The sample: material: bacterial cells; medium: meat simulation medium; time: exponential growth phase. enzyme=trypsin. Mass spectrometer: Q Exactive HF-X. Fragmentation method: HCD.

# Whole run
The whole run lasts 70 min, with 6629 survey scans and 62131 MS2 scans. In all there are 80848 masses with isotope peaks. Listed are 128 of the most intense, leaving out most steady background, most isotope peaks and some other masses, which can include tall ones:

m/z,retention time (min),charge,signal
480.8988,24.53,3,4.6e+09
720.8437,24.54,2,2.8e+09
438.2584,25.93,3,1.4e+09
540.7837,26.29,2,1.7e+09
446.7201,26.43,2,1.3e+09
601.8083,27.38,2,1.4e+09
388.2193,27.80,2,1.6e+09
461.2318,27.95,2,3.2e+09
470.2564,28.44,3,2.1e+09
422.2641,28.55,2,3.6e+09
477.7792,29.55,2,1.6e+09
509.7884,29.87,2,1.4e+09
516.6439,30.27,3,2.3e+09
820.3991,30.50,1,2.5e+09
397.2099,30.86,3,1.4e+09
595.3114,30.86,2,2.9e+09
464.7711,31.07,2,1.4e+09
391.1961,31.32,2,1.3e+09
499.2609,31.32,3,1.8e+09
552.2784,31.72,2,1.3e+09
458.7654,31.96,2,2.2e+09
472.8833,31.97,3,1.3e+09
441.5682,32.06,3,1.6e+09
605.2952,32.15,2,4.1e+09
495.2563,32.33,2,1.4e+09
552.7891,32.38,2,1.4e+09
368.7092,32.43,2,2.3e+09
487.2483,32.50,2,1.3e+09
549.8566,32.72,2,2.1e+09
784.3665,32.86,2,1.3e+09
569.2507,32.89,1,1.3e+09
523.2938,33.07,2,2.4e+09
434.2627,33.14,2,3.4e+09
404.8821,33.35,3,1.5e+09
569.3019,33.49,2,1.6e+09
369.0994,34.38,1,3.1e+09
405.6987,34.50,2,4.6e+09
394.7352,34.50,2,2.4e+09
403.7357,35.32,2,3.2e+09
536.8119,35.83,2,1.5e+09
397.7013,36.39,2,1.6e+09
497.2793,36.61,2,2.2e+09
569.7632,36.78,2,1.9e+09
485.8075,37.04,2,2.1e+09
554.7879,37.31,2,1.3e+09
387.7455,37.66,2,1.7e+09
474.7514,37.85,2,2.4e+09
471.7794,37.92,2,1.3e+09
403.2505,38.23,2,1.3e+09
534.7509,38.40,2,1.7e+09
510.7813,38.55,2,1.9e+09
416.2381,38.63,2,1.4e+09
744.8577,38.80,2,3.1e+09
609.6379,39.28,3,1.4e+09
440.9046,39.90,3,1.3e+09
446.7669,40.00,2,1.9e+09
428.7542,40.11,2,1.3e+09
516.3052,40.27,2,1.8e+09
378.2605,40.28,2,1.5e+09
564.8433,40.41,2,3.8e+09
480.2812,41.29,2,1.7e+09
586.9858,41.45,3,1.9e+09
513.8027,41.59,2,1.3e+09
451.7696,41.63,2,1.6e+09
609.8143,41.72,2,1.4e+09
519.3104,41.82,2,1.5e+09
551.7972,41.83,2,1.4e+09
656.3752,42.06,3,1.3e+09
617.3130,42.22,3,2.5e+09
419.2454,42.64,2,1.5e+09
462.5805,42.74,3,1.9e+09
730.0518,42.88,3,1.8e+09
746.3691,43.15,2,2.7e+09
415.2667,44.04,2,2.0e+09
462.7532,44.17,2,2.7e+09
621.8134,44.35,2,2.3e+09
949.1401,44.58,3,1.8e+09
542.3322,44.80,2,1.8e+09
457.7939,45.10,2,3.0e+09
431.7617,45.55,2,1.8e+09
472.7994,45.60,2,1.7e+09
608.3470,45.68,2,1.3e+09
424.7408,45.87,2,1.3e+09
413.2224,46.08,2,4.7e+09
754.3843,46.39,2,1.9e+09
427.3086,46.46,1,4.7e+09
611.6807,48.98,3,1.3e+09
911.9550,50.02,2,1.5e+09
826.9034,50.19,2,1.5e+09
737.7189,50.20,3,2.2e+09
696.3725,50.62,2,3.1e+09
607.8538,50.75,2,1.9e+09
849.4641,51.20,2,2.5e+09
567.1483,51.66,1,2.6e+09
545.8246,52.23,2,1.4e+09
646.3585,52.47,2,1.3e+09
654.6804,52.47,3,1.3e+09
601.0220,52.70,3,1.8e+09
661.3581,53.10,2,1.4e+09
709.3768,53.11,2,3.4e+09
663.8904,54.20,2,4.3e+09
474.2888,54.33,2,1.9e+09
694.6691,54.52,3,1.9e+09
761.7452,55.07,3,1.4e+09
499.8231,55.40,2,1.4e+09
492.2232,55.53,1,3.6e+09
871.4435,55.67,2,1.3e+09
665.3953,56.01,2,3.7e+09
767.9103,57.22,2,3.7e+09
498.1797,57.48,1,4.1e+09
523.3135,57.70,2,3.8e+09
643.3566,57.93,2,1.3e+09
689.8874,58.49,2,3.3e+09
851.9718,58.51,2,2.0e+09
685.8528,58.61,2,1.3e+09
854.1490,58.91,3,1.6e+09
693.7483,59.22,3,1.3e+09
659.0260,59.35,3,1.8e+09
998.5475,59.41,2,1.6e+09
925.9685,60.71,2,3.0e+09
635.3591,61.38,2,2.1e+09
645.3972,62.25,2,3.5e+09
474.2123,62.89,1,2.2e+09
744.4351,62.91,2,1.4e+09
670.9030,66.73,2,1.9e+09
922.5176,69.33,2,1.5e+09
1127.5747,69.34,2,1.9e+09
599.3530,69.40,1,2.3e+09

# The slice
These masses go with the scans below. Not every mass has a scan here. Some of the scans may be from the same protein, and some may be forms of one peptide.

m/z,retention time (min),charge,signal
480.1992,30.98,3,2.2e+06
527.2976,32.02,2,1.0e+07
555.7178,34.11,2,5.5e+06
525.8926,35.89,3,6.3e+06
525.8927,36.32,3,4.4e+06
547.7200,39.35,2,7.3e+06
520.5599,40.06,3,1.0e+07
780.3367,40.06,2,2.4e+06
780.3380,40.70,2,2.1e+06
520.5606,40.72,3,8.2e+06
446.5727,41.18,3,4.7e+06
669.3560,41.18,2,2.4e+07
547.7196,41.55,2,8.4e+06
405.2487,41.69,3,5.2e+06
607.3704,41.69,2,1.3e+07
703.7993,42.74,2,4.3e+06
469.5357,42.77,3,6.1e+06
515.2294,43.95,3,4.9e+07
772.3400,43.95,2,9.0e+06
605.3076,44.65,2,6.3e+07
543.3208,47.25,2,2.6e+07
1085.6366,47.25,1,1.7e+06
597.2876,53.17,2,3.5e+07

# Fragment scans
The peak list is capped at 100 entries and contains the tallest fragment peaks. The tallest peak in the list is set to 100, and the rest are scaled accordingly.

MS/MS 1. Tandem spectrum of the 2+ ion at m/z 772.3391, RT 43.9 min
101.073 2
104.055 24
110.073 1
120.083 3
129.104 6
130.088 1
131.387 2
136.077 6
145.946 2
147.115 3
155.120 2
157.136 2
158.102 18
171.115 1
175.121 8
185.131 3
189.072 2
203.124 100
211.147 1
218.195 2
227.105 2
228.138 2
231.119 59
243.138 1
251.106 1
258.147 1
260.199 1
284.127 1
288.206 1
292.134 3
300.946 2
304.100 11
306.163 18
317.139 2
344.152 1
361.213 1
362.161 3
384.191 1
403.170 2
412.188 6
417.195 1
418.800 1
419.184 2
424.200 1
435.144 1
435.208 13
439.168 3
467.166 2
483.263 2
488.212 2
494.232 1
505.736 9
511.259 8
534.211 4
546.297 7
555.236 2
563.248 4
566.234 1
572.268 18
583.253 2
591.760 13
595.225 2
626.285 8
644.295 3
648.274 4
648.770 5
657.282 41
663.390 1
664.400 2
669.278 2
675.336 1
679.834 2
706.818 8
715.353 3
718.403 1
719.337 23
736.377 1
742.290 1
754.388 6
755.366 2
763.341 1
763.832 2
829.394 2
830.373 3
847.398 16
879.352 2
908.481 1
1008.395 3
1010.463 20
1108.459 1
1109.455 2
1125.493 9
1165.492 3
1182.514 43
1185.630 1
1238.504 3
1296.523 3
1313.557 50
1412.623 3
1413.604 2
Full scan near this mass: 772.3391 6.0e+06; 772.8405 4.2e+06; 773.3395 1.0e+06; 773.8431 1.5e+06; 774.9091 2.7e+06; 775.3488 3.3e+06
Assignment: MVMGDYQFHEMR
Certainty: almost certain
Not ruled out: n/a
Protein: Histidine--tRNA ligase (hisS, A0AAW9JWI3)
Assigned peaks: y1 at 175.121; y2 at 306.163; y3 at 435.208; y4 at 572.268; y5 at 719.337; y6 at 847.398; y6++ at 424.200; y7 at 1010.463; y7++ at 505.736; y8 at 1125.493; y8++ at 563.248; y9 at 1182.514; y9++ at 591.760; y10 at 1313.557; y10++ at 657.282; y11 at 1412.623; y11++ at 706.818; b2 at 231.119; b3 at 362.161; b4 at 419.184; b5 at 534.211; b9++ at 555.236; b10 at 1238.504; y3-H2O at 417.195; y6-H2O at 829.394; y6-NH3 at 830.373; y8-NH3 at 1108.459; y9-NH3 at 1165.492; y9-NH3++ at 583.253; y10-NH3 at 1296.523; y10-H2O++ at 648.274; y10-NH3++ at 648.770; b3-H2O at 344.152; a2 at 203.124; int MG at 189.072; int YQ at 292.134; int MGD at 304.100; int VMGD at 403.170; int MGDY at 467.166; imm. Q at 101.073; imm. M at 104.055; imm. H at 110.073; imm. F at 120.083; imm. Y at 136.077

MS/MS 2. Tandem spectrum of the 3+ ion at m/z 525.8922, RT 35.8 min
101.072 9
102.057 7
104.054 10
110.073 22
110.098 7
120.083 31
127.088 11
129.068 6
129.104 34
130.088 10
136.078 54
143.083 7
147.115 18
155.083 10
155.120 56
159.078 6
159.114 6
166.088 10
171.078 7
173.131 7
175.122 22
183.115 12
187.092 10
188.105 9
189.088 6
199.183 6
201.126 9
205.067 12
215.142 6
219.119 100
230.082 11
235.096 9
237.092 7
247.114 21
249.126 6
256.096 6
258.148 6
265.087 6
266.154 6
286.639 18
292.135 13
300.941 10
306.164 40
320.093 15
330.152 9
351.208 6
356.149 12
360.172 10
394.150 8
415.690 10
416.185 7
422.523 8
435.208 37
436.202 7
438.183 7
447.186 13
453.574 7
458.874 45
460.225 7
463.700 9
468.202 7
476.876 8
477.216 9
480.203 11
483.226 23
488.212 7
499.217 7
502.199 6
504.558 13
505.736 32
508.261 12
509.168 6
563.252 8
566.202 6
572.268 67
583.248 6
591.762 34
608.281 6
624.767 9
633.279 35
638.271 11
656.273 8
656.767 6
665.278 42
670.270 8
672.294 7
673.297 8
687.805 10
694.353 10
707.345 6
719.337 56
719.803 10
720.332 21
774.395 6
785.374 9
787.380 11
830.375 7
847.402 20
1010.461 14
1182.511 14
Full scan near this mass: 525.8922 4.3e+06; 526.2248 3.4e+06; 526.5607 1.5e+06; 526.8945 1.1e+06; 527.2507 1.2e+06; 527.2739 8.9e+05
Compared with scan 1, the neutral mass is about 31.99 Da heavier. Recurring here: that scan's y4, y5, y6, y7, y7++, y8++, y9 and y9++. Shifted by that mass: scan 1's b3 to 394.150, b5 to 566.202.
Assignment: M(ox)VM(ox)GDYQFHEMR
Certainty: almost certain
Not ruled out: n/a
Protein: Histidine--tRNA ligase (hisS, A0AAW9JWI3)
Assigned peaks: y1 at 175.122; y2 at 306.164; y3 at 435.208; y4 at 572.268; y4++ at 286.639; y5 at 719.337; y5++ at 360.172; y6 at 847.402; y7 at 1010.461; y7++ at 505.736; y8++ at 563.252; y9 at 1182.511; y9++ at 591.762; y10++ at 665.278; y11+++ at 476.876; b2 at 247.114; b3 at 394.150; b5 at 566.202; y6-NH3 at 830.375; y6-NH3++ at 415.690; y9-NH3++ at 583.248; y10-CH4SO++ at 633.279; y10-H2O++ at 656.273; y10-NH3++ at 656.767; b2-CH4SO at 183.115; b3-CH4SO at 330.152; b5-CH4SO at 502.199; a2 at 219.119; precursor-CH4SO+++ at 504.558; int M(ox)G at 205.067; int YQ at 292.135; int M(ox)GD at 320.093; imm. Q at 101.072; imm. E at 102.057; imm. M at 104.054; imm. H at 110.073; imm. F at 120.083; imm. Y at 136.078

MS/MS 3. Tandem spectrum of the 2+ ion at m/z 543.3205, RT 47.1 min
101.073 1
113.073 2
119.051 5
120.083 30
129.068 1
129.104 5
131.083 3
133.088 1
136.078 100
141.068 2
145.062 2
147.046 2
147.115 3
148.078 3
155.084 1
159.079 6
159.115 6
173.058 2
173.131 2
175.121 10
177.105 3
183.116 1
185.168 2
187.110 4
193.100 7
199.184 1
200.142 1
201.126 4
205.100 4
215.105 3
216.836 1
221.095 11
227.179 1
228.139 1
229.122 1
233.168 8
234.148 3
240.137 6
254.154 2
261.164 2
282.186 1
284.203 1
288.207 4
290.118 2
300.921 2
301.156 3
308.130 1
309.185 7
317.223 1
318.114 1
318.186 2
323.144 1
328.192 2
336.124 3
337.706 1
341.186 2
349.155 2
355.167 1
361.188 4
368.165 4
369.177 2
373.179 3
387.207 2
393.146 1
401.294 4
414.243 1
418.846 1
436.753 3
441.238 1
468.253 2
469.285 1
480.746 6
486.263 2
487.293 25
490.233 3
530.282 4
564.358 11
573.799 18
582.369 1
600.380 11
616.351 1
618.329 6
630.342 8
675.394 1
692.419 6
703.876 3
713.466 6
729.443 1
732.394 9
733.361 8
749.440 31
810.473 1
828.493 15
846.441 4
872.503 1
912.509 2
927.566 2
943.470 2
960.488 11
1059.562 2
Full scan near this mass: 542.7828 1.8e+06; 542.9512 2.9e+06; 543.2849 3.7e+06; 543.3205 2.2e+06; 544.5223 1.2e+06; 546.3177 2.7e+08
Assignment: GTVDILPGVSK
Certainty: almost certain
Not ruled out: n/a
Protein: Histidine--tRNA ligase (hisS, A0AAW9JWI3)
Assigned peaks: y1 at 147.115; y2 at 234.148; y5 at 487.293; y6 at 600.380; y7 at 713.466; y8 at 828.493; y9 at 927.566; b2 at 159.079; b4 at 373.179; b5 at 486.263; y1-H2O at 129.104; y5-H2O at 469.285; y6-H2O at 582.369; b2-H2O at 141.068; b3-H2O at 240.137; b4-H2O at 355.167; b5-H2O at 468.253; a2 at 131.083
Further peaks fit a co-eluting peptide: YGFISVNLDKEGER/3 at m/z 542.95, with y1 at 175.121; b2 at 221.095; y3 at 361.188; b3 at 368.165; y4 at 490.233; y5 at 618.329; y6 at 733.361; y7 at 846.441; y8 at 960.488; y9 at 1059.562

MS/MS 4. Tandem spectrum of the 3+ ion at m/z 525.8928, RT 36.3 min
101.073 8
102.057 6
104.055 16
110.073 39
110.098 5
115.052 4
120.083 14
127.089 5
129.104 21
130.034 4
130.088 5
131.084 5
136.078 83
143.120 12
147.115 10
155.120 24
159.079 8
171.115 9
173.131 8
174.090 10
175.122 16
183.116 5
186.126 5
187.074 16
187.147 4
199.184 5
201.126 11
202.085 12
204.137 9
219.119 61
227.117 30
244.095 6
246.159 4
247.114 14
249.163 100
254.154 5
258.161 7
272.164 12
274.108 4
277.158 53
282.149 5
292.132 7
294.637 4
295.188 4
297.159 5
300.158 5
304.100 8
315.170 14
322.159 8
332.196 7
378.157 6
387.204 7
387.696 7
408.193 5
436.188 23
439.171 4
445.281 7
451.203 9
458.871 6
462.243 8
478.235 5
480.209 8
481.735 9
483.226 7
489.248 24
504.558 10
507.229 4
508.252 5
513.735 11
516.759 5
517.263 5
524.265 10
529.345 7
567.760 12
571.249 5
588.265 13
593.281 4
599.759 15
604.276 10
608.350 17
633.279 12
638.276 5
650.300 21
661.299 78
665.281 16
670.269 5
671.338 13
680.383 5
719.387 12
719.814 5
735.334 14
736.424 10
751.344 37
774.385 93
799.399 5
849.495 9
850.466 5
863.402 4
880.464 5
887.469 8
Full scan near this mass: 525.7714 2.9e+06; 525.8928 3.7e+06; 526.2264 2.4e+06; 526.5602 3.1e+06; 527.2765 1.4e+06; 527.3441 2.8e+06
The same precursor as scan 2 and at about the same time. A modification may sit on another residue here, which would move the fragments between the two sites. Shared peaks include that scan's b2, y1 and y10++.
Assignment: M(ox)VMGDYQFHEM(ox)R
Certainty: almost certain
Not ruled out: n/a
Protein: Histidine--tRNA ligase (hisS, A0AAW9JWI3)
Assigned peaks: y1 at 175.122; y2 at 322.159; y3 at 451.203; y4 at 588.265; y4++ at 294.637; y5 at 735.334; y6 at 863.402; y7++ at 513.735; y8++ at 571.249; y9++ at 599.759; y10++ at 665.281; b2 at 247.114; b3 at 378.157; y2-CH4SO at 258.161; y3-CH4SO at 387.204; y4-CH4SO at 524.265; y5-CH4SO at 671.338; y6-CH4SO at 799.399; y7-CH4SO++ at 481.735; y9-CH4SO++ at 567.760; y10-CH4SO++ at 633.279; b2-CH4SO at 183.116; a2 at 219.119; precursor-CH4SO+++ at 504.558; int MGD at 304.100; imm. Q at 101.073; imm. E at 102.057; imm. M at 104.055; imm. H at 110.073; imm. F at 120.083; imm. Y at 136.078

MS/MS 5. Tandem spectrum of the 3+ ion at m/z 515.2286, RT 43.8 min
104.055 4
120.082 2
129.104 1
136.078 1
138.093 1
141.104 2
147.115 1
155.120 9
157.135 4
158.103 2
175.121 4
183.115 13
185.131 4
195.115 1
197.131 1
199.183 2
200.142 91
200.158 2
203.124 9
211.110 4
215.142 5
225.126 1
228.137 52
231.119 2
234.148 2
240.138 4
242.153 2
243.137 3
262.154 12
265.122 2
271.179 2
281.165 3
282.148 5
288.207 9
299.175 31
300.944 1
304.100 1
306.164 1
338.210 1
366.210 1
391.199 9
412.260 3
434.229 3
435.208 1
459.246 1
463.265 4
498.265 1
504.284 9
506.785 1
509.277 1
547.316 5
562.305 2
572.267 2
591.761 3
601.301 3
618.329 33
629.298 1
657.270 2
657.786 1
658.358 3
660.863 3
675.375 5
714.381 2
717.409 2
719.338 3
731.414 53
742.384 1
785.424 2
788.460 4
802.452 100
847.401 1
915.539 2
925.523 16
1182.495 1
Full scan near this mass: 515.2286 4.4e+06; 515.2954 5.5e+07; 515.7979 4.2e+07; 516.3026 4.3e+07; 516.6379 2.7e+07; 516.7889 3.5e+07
The same neutral mass as scan 1, at another charge and at about the same time. Shared peaks include that scan's b2, y1, y2, y3, y4, y5, y6 and y9++.
Assignment: MVMGDYQFHEMR
Certainty: highly likely
Not ruled out: n/a
Protein: Histidine--tRNA ligase (hisS, A0AAW9JWI3)
Assigned peaks: y1 at 175.121; y2 at 306.164; y3 at 435.208; y4 at 572.267; y5 at 719.338; y6 at 847.401; y9++ at 591.761; b2 at 231.119; a2 at 203.124; imm. M at 104.055; imm. F at 120.082; imm. Y at 136.078

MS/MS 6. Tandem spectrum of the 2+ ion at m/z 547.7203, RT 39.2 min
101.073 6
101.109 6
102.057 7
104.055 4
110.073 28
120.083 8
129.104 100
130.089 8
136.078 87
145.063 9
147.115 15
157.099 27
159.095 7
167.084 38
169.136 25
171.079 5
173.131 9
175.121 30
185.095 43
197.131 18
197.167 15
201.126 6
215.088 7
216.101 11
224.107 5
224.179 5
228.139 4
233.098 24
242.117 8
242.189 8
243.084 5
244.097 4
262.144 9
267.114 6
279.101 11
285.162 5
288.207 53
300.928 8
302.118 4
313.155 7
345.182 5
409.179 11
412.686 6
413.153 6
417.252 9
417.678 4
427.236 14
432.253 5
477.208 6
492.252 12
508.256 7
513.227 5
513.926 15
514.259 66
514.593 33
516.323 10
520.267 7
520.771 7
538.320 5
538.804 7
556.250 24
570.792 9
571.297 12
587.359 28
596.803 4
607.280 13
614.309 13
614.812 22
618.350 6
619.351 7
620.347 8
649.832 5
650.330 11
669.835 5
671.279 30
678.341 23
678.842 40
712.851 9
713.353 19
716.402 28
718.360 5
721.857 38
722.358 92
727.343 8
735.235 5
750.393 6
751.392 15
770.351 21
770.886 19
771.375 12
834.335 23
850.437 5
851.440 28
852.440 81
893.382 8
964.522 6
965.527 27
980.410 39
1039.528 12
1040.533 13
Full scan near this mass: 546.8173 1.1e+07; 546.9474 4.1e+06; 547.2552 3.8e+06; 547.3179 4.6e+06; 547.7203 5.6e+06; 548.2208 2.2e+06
Assignment: EMYDFM(ox)DK
Certainty: almost certain
Not ruled out: n/a
Protein: Histidine--tRNA ligase (hisS, A0AAW9JWI3)
Assigned peaks: y1 at 147.115; y2 at 262.144; y3 at 409.179; y4 at 556.250; y5 at 671.279; y6 at 834.335; y6++ at 417.678; y1-H2O at 129.104; y1-NH3 at 130.089; y3-CH4SO at 345.182; y4-CH4SO at 492.252; y5-CH4SO at 607.280; b2-H2O at 243.084; a1 at 102.057; a2 at 233.098; imm. K at 101.109; imm. M at 104.055; imm. F at 120.083; imm. Y at 136.078

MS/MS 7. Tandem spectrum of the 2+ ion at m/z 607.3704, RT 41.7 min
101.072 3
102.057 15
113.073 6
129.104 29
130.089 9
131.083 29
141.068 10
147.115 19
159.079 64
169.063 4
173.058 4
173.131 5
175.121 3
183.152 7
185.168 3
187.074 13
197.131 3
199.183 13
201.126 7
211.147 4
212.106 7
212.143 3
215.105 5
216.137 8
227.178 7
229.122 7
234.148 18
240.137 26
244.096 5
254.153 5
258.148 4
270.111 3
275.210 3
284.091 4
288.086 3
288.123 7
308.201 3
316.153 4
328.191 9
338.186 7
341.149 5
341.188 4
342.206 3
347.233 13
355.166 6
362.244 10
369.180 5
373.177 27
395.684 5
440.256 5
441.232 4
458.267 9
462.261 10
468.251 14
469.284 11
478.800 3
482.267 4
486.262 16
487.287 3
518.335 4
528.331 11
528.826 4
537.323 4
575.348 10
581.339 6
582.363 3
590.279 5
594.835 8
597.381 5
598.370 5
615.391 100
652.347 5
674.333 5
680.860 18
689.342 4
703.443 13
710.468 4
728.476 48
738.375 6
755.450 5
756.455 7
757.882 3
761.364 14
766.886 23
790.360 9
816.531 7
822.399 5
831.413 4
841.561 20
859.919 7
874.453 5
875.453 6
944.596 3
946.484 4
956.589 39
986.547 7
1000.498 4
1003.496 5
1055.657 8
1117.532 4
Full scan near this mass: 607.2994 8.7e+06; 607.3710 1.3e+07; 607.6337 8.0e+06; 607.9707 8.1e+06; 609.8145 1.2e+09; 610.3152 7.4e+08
Against scan 3, this peptide measures about 128.10 Da heavier. The peaks in common include scan 3's b2, b4, b5 and y1. Moved by the same mass: that scan's y2 to 362.244 (y3 here), y5 to 615.391 (y6 here), y6 to 728.476 (y7 here), y7 to 841.561 (y8 here), y8 to 956.589 (y9 here).
Assignment: GTVDILPGVSKK
Certainty: almost certain
Not ruled out: n/a
Protein: Histidine--tRNA ligase (hisS, A0AAW9JWI3)
Assigned peaks: y1 at 147.115; y2 at 275.210; y3 at 362.244; y5 at 518.335; y6 at 615.391; y6++ at 308.201; y7 at 728.476; y8 at 841.561; y9 at 956.589; y9++ at 478.800; y10 at 1055.657; y10++ at 528.331; b2 at 159.079; b3 at 258.148; b4 at 373.177; b5 at 486.262; y1-H2O at 129.104; y1-NH3 at 130.089; y6-H2O at 597.381; y7-H2O at 710.468; b2-H2O at 141.068; b3-H2O at 240.137; b4-H2O at 355.166; b5-H2O at 468.251; b6-H2O at 581.339; a2 at 131.083; a5 at 458.267; int TV-CO at 173.131; int LP-CO at 183.152; int IL-CO at 199.183; int TV at 201.126; int LP at 211.147; int VD at 215.105; int SK at 216.137; int IL at 227.178; int DI at 229.122; int PGV at 254.153; int TVD at 316.153; int VDI at 328.191; int PGVS at 341.188; int DIL at 342.206; int PGVSK at 469.284
Further peaks fit a co-eluting peptide: TGEGDGDDEQIKIDLSK/3 at m/z 607.30, with y2 at 234.148; b3 at 288.123; y3 at 347.233; y4 at 462.261; y5 at 575.348; y6 at 703.443; y7 at 816.531; y8 at 944.596

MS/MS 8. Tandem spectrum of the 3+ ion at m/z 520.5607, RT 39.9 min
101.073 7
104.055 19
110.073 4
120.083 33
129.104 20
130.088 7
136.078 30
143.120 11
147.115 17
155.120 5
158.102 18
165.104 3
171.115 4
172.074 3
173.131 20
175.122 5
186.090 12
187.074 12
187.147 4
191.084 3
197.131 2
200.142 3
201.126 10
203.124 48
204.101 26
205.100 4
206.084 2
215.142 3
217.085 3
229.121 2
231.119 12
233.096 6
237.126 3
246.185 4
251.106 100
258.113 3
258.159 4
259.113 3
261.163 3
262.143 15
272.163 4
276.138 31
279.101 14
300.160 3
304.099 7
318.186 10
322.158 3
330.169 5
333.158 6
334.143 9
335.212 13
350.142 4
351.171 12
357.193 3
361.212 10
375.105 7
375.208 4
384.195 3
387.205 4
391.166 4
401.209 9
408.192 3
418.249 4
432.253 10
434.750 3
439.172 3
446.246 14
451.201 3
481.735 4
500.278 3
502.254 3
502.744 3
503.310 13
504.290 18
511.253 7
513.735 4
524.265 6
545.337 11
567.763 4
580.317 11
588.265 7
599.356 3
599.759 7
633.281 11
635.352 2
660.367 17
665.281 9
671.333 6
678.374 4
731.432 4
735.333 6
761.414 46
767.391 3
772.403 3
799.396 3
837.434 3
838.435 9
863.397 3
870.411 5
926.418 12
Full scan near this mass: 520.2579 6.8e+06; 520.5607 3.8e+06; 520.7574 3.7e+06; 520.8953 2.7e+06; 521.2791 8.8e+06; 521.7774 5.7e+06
Relative to scan 2, the neutral mass is about 15.99 Da lighter. Recurring here: that scan's y1 and y10++. Shifted by that mass: scan 2's b2 to 231.119.
Assignment: MVMGDYQFHEM(ox)R
Certainty: almost certain
Not ruled out: n/a
Protein: Histidine--tRNA ligase (hisS, A0AAW9JWI3)
Assigned peaks: y1 at 175.122; y2 at 322.158; y3 at 451.201; y4 at 588.265; y5 at 735.333; y6 at 863.397; y7++ at 513.735; y9++ at 599.759; y10++ at 665.281; b2 at 231.119; y2-CH4SO at 258.159; y3-CH4SO at 387.205; y4-CH4SO at 524.265; y5-CH4SO at 671.333; y6-CH4SO at 799.396; y7-CH4SO++ at 481.735; y9-CH4SO++ at 567.763; y10-CH4SO++ at 633.281; a2 at 203.124; int MGD at 304.099; imm. Q at 101.073; imm. M at 104.055; imm. H at 110.073; imm. F at 120.083; imm. Y at 136.078

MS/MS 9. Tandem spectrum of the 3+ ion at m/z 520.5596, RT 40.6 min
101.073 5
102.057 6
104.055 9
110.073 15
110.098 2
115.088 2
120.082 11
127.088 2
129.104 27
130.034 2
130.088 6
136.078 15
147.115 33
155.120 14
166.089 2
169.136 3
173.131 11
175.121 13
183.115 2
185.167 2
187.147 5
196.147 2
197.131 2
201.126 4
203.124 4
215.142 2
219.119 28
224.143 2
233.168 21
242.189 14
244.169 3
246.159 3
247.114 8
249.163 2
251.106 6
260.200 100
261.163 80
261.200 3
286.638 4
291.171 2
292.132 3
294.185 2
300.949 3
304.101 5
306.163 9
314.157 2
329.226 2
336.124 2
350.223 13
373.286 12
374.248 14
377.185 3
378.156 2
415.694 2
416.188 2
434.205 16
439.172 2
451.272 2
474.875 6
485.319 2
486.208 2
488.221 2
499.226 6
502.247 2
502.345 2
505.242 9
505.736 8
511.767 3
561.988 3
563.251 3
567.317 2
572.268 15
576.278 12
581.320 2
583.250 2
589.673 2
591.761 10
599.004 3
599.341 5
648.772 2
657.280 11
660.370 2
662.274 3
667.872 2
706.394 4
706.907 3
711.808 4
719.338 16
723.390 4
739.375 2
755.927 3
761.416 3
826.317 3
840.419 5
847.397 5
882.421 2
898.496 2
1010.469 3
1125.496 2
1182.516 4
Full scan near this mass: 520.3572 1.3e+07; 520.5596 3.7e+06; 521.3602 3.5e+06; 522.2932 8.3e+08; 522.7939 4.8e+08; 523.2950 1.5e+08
Relative to scan 2, this peptide measures about 16.00 Da lighter. Recurring here: that scan's y4++, y5, y6, y7, y7++, y8++, y9 and y9++. Moved by the same mass, divided by the ion's charge: that scan's b3 to 378.156, y10++ to 657.280.
Assignment: M(ox)VMGDYQFHEMR
Certainty: almost certain
Not ruled out: n/a
Protein: Histidine--tRNA ligase (hisS, A0AAW9JWI3)
Assigned peaks: y1 at 175.121; y2 at 306.163; y4 at 572.268; y4++ at 286.638; y5 at 719.338; y6 at 847.397; y7 at 1010.469; y7++ at 505.736; y8 at 1125.496; y8++ at 563.251; y9 at 1182.516; y9++ at 591.761; y10++ at 657.280; b2 at 247.114; b3 at 378.156; y6-NH3++ at 415.694; y9-NH3++ at 583.250; y10-NH3++ at 648.772; b2-CH4SO at 183.115; b3-CH4SO at 314.157; b5-CH4SO at 486.208; a2 at 219.119; precursor-CH4SO+++ at 499.226; int MGD at 304.101; int GDY at 336.124; imm. Q at 101.073; imm. E at 102.057; imm. M at 104.055; imm. H at 110.073; imm. F at 120.082; imm. Y at 136.078
Further peaks fit a co-eluting peptide: SLTGDYLSGK/2 at m/z 520.77, with y1 at 147.115; b2 at 201.126; y3 at 291.171; y5 at 567.317; y7 at 739.375; y8 at 840.419

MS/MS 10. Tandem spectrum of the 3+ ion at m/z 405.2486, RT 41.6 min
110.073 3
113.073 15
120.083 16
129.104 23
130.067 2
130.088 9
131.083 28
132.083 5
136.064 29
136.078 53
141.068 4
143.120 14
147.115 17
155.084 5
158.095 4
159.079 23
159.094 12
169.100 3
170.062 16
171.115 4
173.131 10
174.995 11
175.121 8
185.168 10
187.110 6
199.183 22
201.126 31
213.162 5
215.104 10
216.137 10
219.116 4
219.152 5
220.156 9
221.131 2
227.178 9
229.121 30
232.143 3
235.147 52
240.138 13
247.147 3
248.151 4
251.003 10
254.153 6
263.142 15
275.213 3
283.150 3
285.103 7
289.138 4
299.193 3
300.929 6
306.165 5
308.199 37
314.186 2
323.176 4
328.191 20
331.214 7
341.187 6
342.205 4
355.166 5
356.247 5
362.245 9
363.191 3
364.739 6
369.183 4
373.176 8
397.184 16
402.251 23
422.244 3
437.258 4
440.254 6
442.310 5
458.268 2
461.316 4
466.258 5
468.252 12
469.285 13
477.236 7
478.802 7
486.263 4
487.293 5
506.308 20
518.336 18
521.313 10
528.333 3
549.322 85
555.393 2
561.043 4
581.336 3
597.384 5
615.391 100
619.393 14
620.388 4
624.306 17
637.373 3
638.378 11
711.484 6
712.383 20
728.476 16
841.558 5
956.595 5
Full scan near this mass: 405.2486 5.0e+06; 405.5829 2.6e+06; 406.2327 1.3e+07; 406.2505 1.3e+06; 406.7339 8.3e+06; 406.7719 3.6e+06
The same neutral mass as scan 7, in a different charge state and at about the same time. The peaks in common include scan 7's y5, y6, y6++, y7, y8, y9, y9++ and y10++.
Assignment: GTVDILPGVSKK
Certainty: almost certain
Not ruled out: n/a
Protein: Histidine--tRNA ligase (hisS, A0AAW9JWI3)
Assigned peaks: y1 at 147.115; y2 at 275.213; y3 at 362.245; y4 at 461.316; y5 at 518.336; y6 at 615.391; y6++ at 308.199; y7 at 728.476; y7++ at 364.739; y8 at 841.558; y9 at 956.595; y9++ at 478.802; y10++ at 528.333; b2 at 159.079; b4 at 373.176; b5 at 486.263; y1-H2O at 129.104; y1-NH3 at 130.088; y6-H2O at 597.384; y6-H2O++ at 299.193; b2-H2O at 141.068; b3-H2O at 240.138; b4-H2O at 355.166; b5-H2O at 468.252; b6-H2O at 581.336; a2 at 131.083; a5 at 458.268; int PGV at 254.153; int VDI at 328.191; int PGVS at 341.187; int DIL at 342.205; int PGVSK at 469.285
Further peaks fit a co-eluting peptide: VYFAVGR/2 at m/z 406.23, with y1 at 175.121; y2 at 232.143; b2 at 263.142; y3 at 331.214; y4 at 402.251; y5 at 549.322; y6 at 712.383

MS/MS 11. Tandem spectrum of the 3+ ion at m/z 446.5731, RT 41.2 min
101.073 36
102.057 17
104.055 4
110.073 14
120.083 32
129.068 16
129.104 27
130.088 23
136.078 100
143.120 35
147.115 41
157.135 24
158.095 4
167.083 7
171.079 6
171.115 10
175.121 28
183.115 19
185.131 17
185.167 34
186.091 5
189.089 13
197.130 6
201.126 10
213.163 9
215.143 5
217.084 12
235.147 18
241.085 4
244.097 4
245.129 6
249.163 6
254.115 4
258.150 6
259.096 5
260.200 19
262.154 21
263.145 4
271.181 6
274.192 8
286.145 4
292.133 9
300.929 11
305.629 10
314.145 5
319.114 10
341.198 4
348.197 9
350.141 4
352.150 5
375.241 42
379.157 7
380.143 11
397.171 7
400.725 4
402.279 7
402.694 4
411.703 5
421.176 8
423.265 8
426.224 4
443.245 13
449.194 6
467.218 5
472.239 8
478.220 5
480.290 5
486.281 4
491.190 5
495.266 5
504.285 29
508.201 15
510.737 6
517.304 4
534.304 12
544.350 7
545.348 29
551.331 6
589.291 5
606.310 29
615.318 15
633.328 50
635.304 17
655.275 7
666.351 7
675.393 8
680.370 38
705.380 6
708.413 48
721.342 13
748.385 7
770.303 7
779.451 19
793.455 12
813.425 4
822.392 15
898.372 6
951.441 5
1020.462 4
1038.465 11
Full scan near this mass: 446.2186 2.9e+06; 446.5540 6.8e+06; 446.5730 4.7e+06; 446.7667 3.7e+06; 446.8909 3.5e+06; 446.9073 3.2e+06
Assignment: KWQYVEEISR
Certainty: almost certain
Not ruled out: n/a
Protein: Histidine--tRNA ligase (hisS, A0AAW9JWI3)
Assigned peaks: y1 at 175.121; y2 at 262.154; y3 at 375.241; y4 at 504.285; y5 at 633.328; b2++ at 158.095; b3 at 443.245; b4 at 606.310; b5 at 705.380; y2-NH3 at 245.129; y5-H2O at 615.318; imm. Q at 101.073; imm. E at 102.057; imm. Y at 136.078
Further peaks fit a co-eluting peptide: VLYDAAIK/2 at m/z 446.77, with y1 at 147.115; b2 at 213.163; y2 at 260.200; y4 at 402.279; y5 at 517.304; y6 at 680.370; y7 at 793.455

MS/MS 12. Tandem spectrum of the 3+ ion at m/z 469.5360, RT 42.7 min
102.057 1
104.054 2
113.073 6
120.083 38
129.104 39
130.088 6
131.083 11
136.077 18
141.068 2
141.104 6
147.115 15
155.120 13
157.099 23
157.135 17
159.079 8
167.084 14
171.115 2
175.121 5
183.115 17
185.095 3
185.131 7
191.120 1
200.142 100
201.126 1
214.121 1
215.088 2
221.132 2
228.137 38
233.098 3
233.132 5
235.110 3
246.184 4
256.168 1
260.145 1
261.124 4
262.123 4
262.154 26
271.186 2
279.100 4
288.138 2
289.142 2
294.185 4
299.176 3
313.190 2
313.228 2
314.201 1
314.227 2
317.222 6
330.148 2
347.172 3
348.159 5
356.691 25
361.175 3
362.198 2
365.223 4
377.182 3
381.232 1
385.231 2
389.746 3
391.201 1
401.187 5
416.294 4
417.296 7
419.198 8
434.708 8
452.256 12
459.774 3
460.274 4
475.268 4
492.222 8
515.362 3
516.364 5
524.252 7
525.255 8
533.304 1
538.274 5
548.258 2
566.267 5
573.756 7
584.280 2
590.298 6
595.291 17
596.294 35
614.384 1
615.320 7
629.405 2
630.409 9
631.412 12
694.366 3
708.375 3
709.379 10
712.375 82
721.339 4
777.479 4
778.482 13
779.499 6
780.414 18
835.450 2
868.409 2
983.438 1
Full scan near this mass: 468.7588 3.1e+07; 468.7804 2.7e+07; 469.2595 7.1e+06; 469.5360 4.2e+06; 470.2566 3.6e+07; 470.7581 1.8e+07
Compared with scan 6, this peptide measures about 312.16 Da heavier. Moved by the same mass, divided by the ion's charge: scan 6's y3 to 721.339 (y6 here), y4 to 868.409 (y7 here), y5 to 983.438 (y8 here), y6++ to 573.756 (y9++ here).
Assignment: EMYDFMDKGDR
Certainty: highly likely
Not ruled out: n/a
Protein: Histidine--tRNA ligase (hisS, A0AAW9JWI3)
Assigned peaks: y1 at 175.121; y3 at 347.172; y4 at 475.268; y5 at 590.298; y6 at 721.339; y6++ at 361.175; y7 at 868.409; y7++ at 434.708; y8 at 983.438; y8++ at 492.222; y9++ at 573.756; y3-NH3 at 330.148; a1 at 102.057; a2 at 233.098; imm. M at 104.054; imm. F at 120.083; imm. Y at 136.077
Further peaks fit a co-eluting peptide: NIPYSAFK/2 at m/z 470.26, with y1 at 147.115; b2 at 228.137; y2 at 294.185; y3 at 365.223; y4 at 452.256; y5 at 615.320; y6 at 712.375

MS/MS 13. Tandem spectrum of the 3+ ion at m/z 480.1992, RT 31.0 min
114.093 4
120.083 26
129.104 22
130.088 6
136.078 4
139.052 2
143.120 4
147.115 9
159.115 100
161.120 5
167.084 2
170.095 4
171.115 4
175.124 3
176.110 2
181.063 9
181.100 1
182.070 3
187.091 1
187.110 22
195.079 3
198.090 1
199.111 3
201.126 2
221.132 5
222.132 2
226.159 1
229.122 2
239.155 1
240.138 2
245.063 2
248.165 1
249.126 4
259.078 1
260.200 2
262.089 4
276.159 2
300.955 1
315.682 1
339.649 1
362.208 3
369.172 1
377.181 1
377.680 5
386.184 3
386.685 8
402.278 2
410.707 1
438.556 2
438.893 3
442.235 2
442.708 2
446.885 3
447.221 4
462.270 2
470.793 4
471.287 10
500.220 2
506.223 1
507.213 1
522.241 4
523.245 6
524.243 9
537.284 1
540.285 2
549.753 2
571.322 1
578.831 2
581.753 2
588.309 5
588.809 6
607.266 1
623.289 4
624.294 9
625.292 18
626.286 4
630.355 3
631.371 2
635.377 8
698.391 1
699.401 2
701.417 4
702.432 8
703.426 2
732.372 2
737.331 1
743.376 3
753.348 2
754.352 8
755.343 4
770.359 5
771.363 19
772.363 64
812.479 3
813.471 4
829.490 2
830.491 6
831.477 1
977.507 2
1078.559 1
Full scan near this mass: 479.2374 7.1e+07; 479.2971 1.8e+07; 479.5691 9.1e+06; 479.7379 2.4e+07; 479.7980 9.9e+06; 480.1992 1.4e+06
Assignment: EM(ox)YDFM(ox)DKGDR
Certainty: highly likely
Not ruled out: n/a
Protein: Histidine--tRNA ligase (hisS, A0AAW9JWI3)
Assigned peaks: y1 at 175.124; y6 at 737.331; y6++ at 369.172; y7++ at 442.708; y8++ at 500.220; y9++ at 581.753; y7-CH4SO++ at 410.707; y9-CH4SO++ at 549.753; b2-H2O at 259.078; imm. F at 120.083; imm. Y at 136.078

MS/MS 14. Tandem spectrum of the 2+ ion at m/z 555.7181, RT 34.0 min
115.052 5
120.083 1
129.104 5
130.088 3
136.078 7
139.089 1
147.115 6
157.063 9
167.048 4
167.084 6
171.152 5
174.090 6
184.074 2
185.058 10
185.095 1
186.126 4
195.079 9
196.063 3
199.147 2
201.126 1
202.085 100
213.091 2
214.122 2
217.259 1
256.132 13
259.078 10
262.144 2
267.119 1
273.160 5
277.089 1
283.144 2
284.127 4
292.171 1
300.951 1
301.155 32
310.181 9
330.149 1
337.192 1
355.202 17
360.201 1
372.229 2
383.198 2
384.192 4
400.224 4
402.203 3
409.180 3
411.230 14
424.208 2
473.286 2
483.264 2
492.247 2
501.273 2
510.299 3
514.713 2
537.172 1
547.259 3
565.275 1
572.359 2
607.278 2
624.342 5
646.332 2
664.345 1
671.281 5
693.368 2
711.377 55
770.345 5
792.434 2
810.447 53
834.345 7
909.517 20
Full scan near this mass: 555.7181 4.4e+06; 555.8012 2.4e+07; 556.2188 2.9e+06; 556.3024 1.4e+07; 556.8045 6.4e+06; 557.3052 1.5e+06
Compared with scan 6, the neutral mass is about 16.00 Da heavier. The peaks in common include that scan's y1, y2, y3, y5 and y6.
Assignment: EM(ox)YDFM(ox)DK
Certainty: highly likely
Not ruled out: n/a
Protein: Histidine--tRNA ligase (hisS, A0AAW9JWI3)
Assigned peaks: y1 at 147.115; y2 at 262.144; y3 at 409.180; y5 at 671.281; y6 at 834.345; b2 at 277.089; y1-H2O at 129.104; y1-NH3 at 130.088; y5-CH4SO at 607.278; y6-CH4SO at 770.345; b2-CH4SO at 213.091; b2-H2O at 259.078; b4-H2O at 537.172; imm. F at 120.083; imm. Y at 136.078

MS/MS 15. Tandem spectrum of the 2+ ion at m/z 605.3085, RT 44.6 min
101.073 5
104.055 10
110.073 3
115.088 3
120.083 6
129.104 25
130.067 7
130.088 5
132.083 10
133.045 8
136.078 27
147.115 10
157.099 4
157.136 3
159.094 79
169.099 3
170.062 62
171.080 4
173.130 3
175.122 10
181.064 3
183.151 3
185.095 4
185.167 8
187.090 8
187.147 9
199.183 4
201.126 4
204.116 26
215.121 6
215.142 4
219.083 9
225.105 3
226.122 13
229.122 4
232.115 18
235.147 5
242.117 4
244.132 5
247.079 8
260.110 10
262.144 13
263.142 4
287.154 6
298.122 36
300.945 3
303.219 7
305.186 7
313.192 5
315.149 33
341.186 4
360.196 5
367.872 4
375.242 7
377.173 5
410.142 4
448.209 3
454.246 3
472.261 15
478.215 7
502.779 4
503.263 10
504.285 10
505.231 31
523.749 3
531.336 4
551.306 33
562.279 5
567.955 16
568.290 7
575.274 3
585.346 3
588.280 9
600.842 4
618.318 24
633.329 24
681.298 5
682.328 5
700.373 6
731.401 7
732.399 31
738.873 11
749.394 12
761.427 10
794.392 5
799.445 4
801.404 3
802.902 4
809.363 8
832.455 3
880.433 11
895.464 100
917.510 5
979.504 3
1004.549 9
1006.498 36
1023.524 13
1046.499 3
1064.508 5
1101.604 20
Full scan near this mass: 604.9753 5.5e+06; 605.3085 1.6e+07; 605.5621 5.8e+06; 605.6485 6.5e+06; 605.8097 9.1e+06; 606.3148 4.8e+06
Compared with scan 11, the neutral mass is about 128.10 Da lighter. Recurring here: scan 11's y1, y3, y4 and y5. Moved by the same mass: scan 11's b3 to 315.149 (b2 here), b4 to 478.215 (b3 here).
Assignment: WQYVEEISR
Certainty: almost certain
Not ruled out: n/a
Protein: Histidine--tRNA ligase (hisS, A0AAW9JWI3)
Assigned peaks: y1 at 175.122; y3 at 375.242; y4 at 504.285; y5 at 633.329; y6 at 732.399; y7 at 895.464; y8 at 1023.524; b2 at 315.149; b3 at 478.215; y4-NH3++ at 244.132; y8-NH3 at 1006.498; y8-H2O++ at 503.263; b2-NH3 at 298.122; a2 at 287.154; imm. Q at 101.073; imm. Y at 136.078; imm. W at 159.094
Further peaks fit a co-eluting peptide: DKTIYSDGTTILGADDK/3 at m/z 604.98, with y1 at 147.115; y2 at 262.144; y3 at 377.173; y4 at 448.209; y5 at 505.231; y6 at 618.318; y7 at 731.401; y8 at 832.455

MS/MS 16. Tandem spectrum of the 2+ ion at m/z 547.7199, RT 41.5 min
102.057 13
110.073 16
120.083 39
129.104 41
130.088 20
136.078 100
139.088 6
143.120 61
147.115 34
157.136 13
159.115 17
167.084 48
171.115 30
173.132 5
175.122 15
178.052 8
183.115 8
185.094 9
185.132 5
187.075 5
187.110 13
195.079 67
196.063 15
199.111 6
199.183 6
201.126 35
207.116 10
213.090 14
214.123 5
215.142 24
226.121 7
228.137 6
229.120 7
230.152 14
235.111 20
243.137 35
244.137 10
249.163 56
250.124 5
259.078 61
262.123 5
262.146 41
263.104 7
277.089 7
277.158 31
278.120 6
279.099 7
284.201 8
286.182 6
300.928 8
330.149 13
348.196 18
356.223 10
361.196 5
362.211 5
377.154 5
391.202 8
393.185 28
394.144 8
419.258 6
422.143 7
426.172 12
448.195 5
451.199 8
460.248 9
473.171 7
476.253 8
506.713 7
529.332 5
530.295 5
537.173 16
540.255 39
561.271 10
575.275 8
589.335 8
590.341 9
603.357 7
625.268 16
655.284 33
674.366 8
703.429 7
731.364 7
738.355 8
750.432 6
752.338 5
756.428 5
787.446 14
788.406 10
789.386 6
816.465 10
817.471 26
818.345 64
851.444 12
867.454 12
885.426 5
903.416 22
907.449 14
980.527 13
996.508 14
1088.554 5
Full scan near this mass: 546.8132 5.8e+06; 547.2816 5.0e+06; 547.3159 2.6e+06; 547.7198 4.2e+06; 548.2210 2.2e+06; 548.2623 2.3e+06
Compared with scan 14, this peptide measures about 16.00 Da lighter. The peaks in common include that scan's b2, y1 and y2. Shifted by that mass: that scan's y3 to 393.185, y5 to 655.284, y6 to 818.345.
Assignment: EM(ox)YDFMDK
Certainty: almost certain
Not ruled out: n/a
Protein: Histidine--tRNA ligase (hisS, A0AAW9JWI3)
Assigned peaks: y1 at 147.115; y2 at 262.146; y3 at 393.185; y4 at 540.255; y5 at 655.284; y6 at 818.345; b2 at 277.089; y1-H2O at 129.104; y1-NH3 at 130.088; b2-CH4SO at 213.090; b2-H2O at 259.078; b3-H2O at 422.143; b4-H2O at 537.173; a1 at 102.057; int YDF at 426.172; imm. F at 120.083; imm. Y at 136.078
Further peaks fit a co-eluting peptide: IELITDSM(ox)R/2 at m/z 547.29, with y1 at 175.122; b2 at 243.137; b3 at 356.223; y5 at 625.268; y6 at 738.355; y7 at 851.444

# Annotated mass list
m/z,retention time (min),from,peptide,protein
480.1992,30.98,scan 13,EM(ox)YDFM(ox)DKGDR,hisS
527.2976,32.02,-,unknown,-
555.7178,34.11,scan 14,EM(ox)YDFM(ox)DK,hisS
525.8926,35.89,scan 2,M(ox)VM(ox)GDYQFHEMR,hisS
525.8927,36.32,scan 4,M(ox)VMGDYQFHEM(ox)R,hisS
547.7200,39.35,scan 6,EMYDFM(ox)DK,hisS
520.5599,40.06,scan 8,MVMGDYQFHEM(ox)R,hisS
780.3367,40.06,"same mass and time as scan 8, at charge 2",MVMGDYQFHEM(ox)R,hisS
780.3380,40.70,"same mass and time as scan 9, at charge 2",M(ox)VMGDYQFHEMR,hisS
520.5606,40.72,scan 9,M(ox)VMGDYQFHEMR,hisS
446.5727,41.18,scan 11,KWQYVEEISR,hisS
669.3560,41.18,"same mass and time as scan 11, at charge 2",KWQYVEEISR,hisS
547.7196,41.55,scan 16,EM(ox)YDFMDK,hisS
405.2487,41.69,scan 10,GTVDILPGVSKK,hisS
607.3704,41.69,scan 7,GTVDILPGVSKK,hisS
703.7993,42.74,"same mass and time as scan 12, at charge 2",EMYDFMDKGDR,hisS
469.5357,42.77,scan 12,EMYDFMDKGDR,hisS
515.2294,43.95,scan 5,MVMGDYQFHEMR,hisS
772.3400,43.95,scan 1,MVMGDYQFHEMR,hisS
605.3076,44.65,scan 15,WQYVEEISR,hisS
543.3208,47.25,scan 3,GTVDILPGVSK,hisS
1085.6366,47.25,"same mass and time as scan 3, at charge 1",GTVDILPGVSK,hisS
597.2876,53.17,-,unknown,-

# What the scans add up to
- Scans 1, 2, 3, 4, 5, 6, 7, 8, 9, 10, 11, 12, 13, 14, 15 and 16: 7 peptides of Histidine--tRNA ligase (hisS, A0AAW9JWI3). These scans cover residues 8-40 and 64-74 of its 441 residues.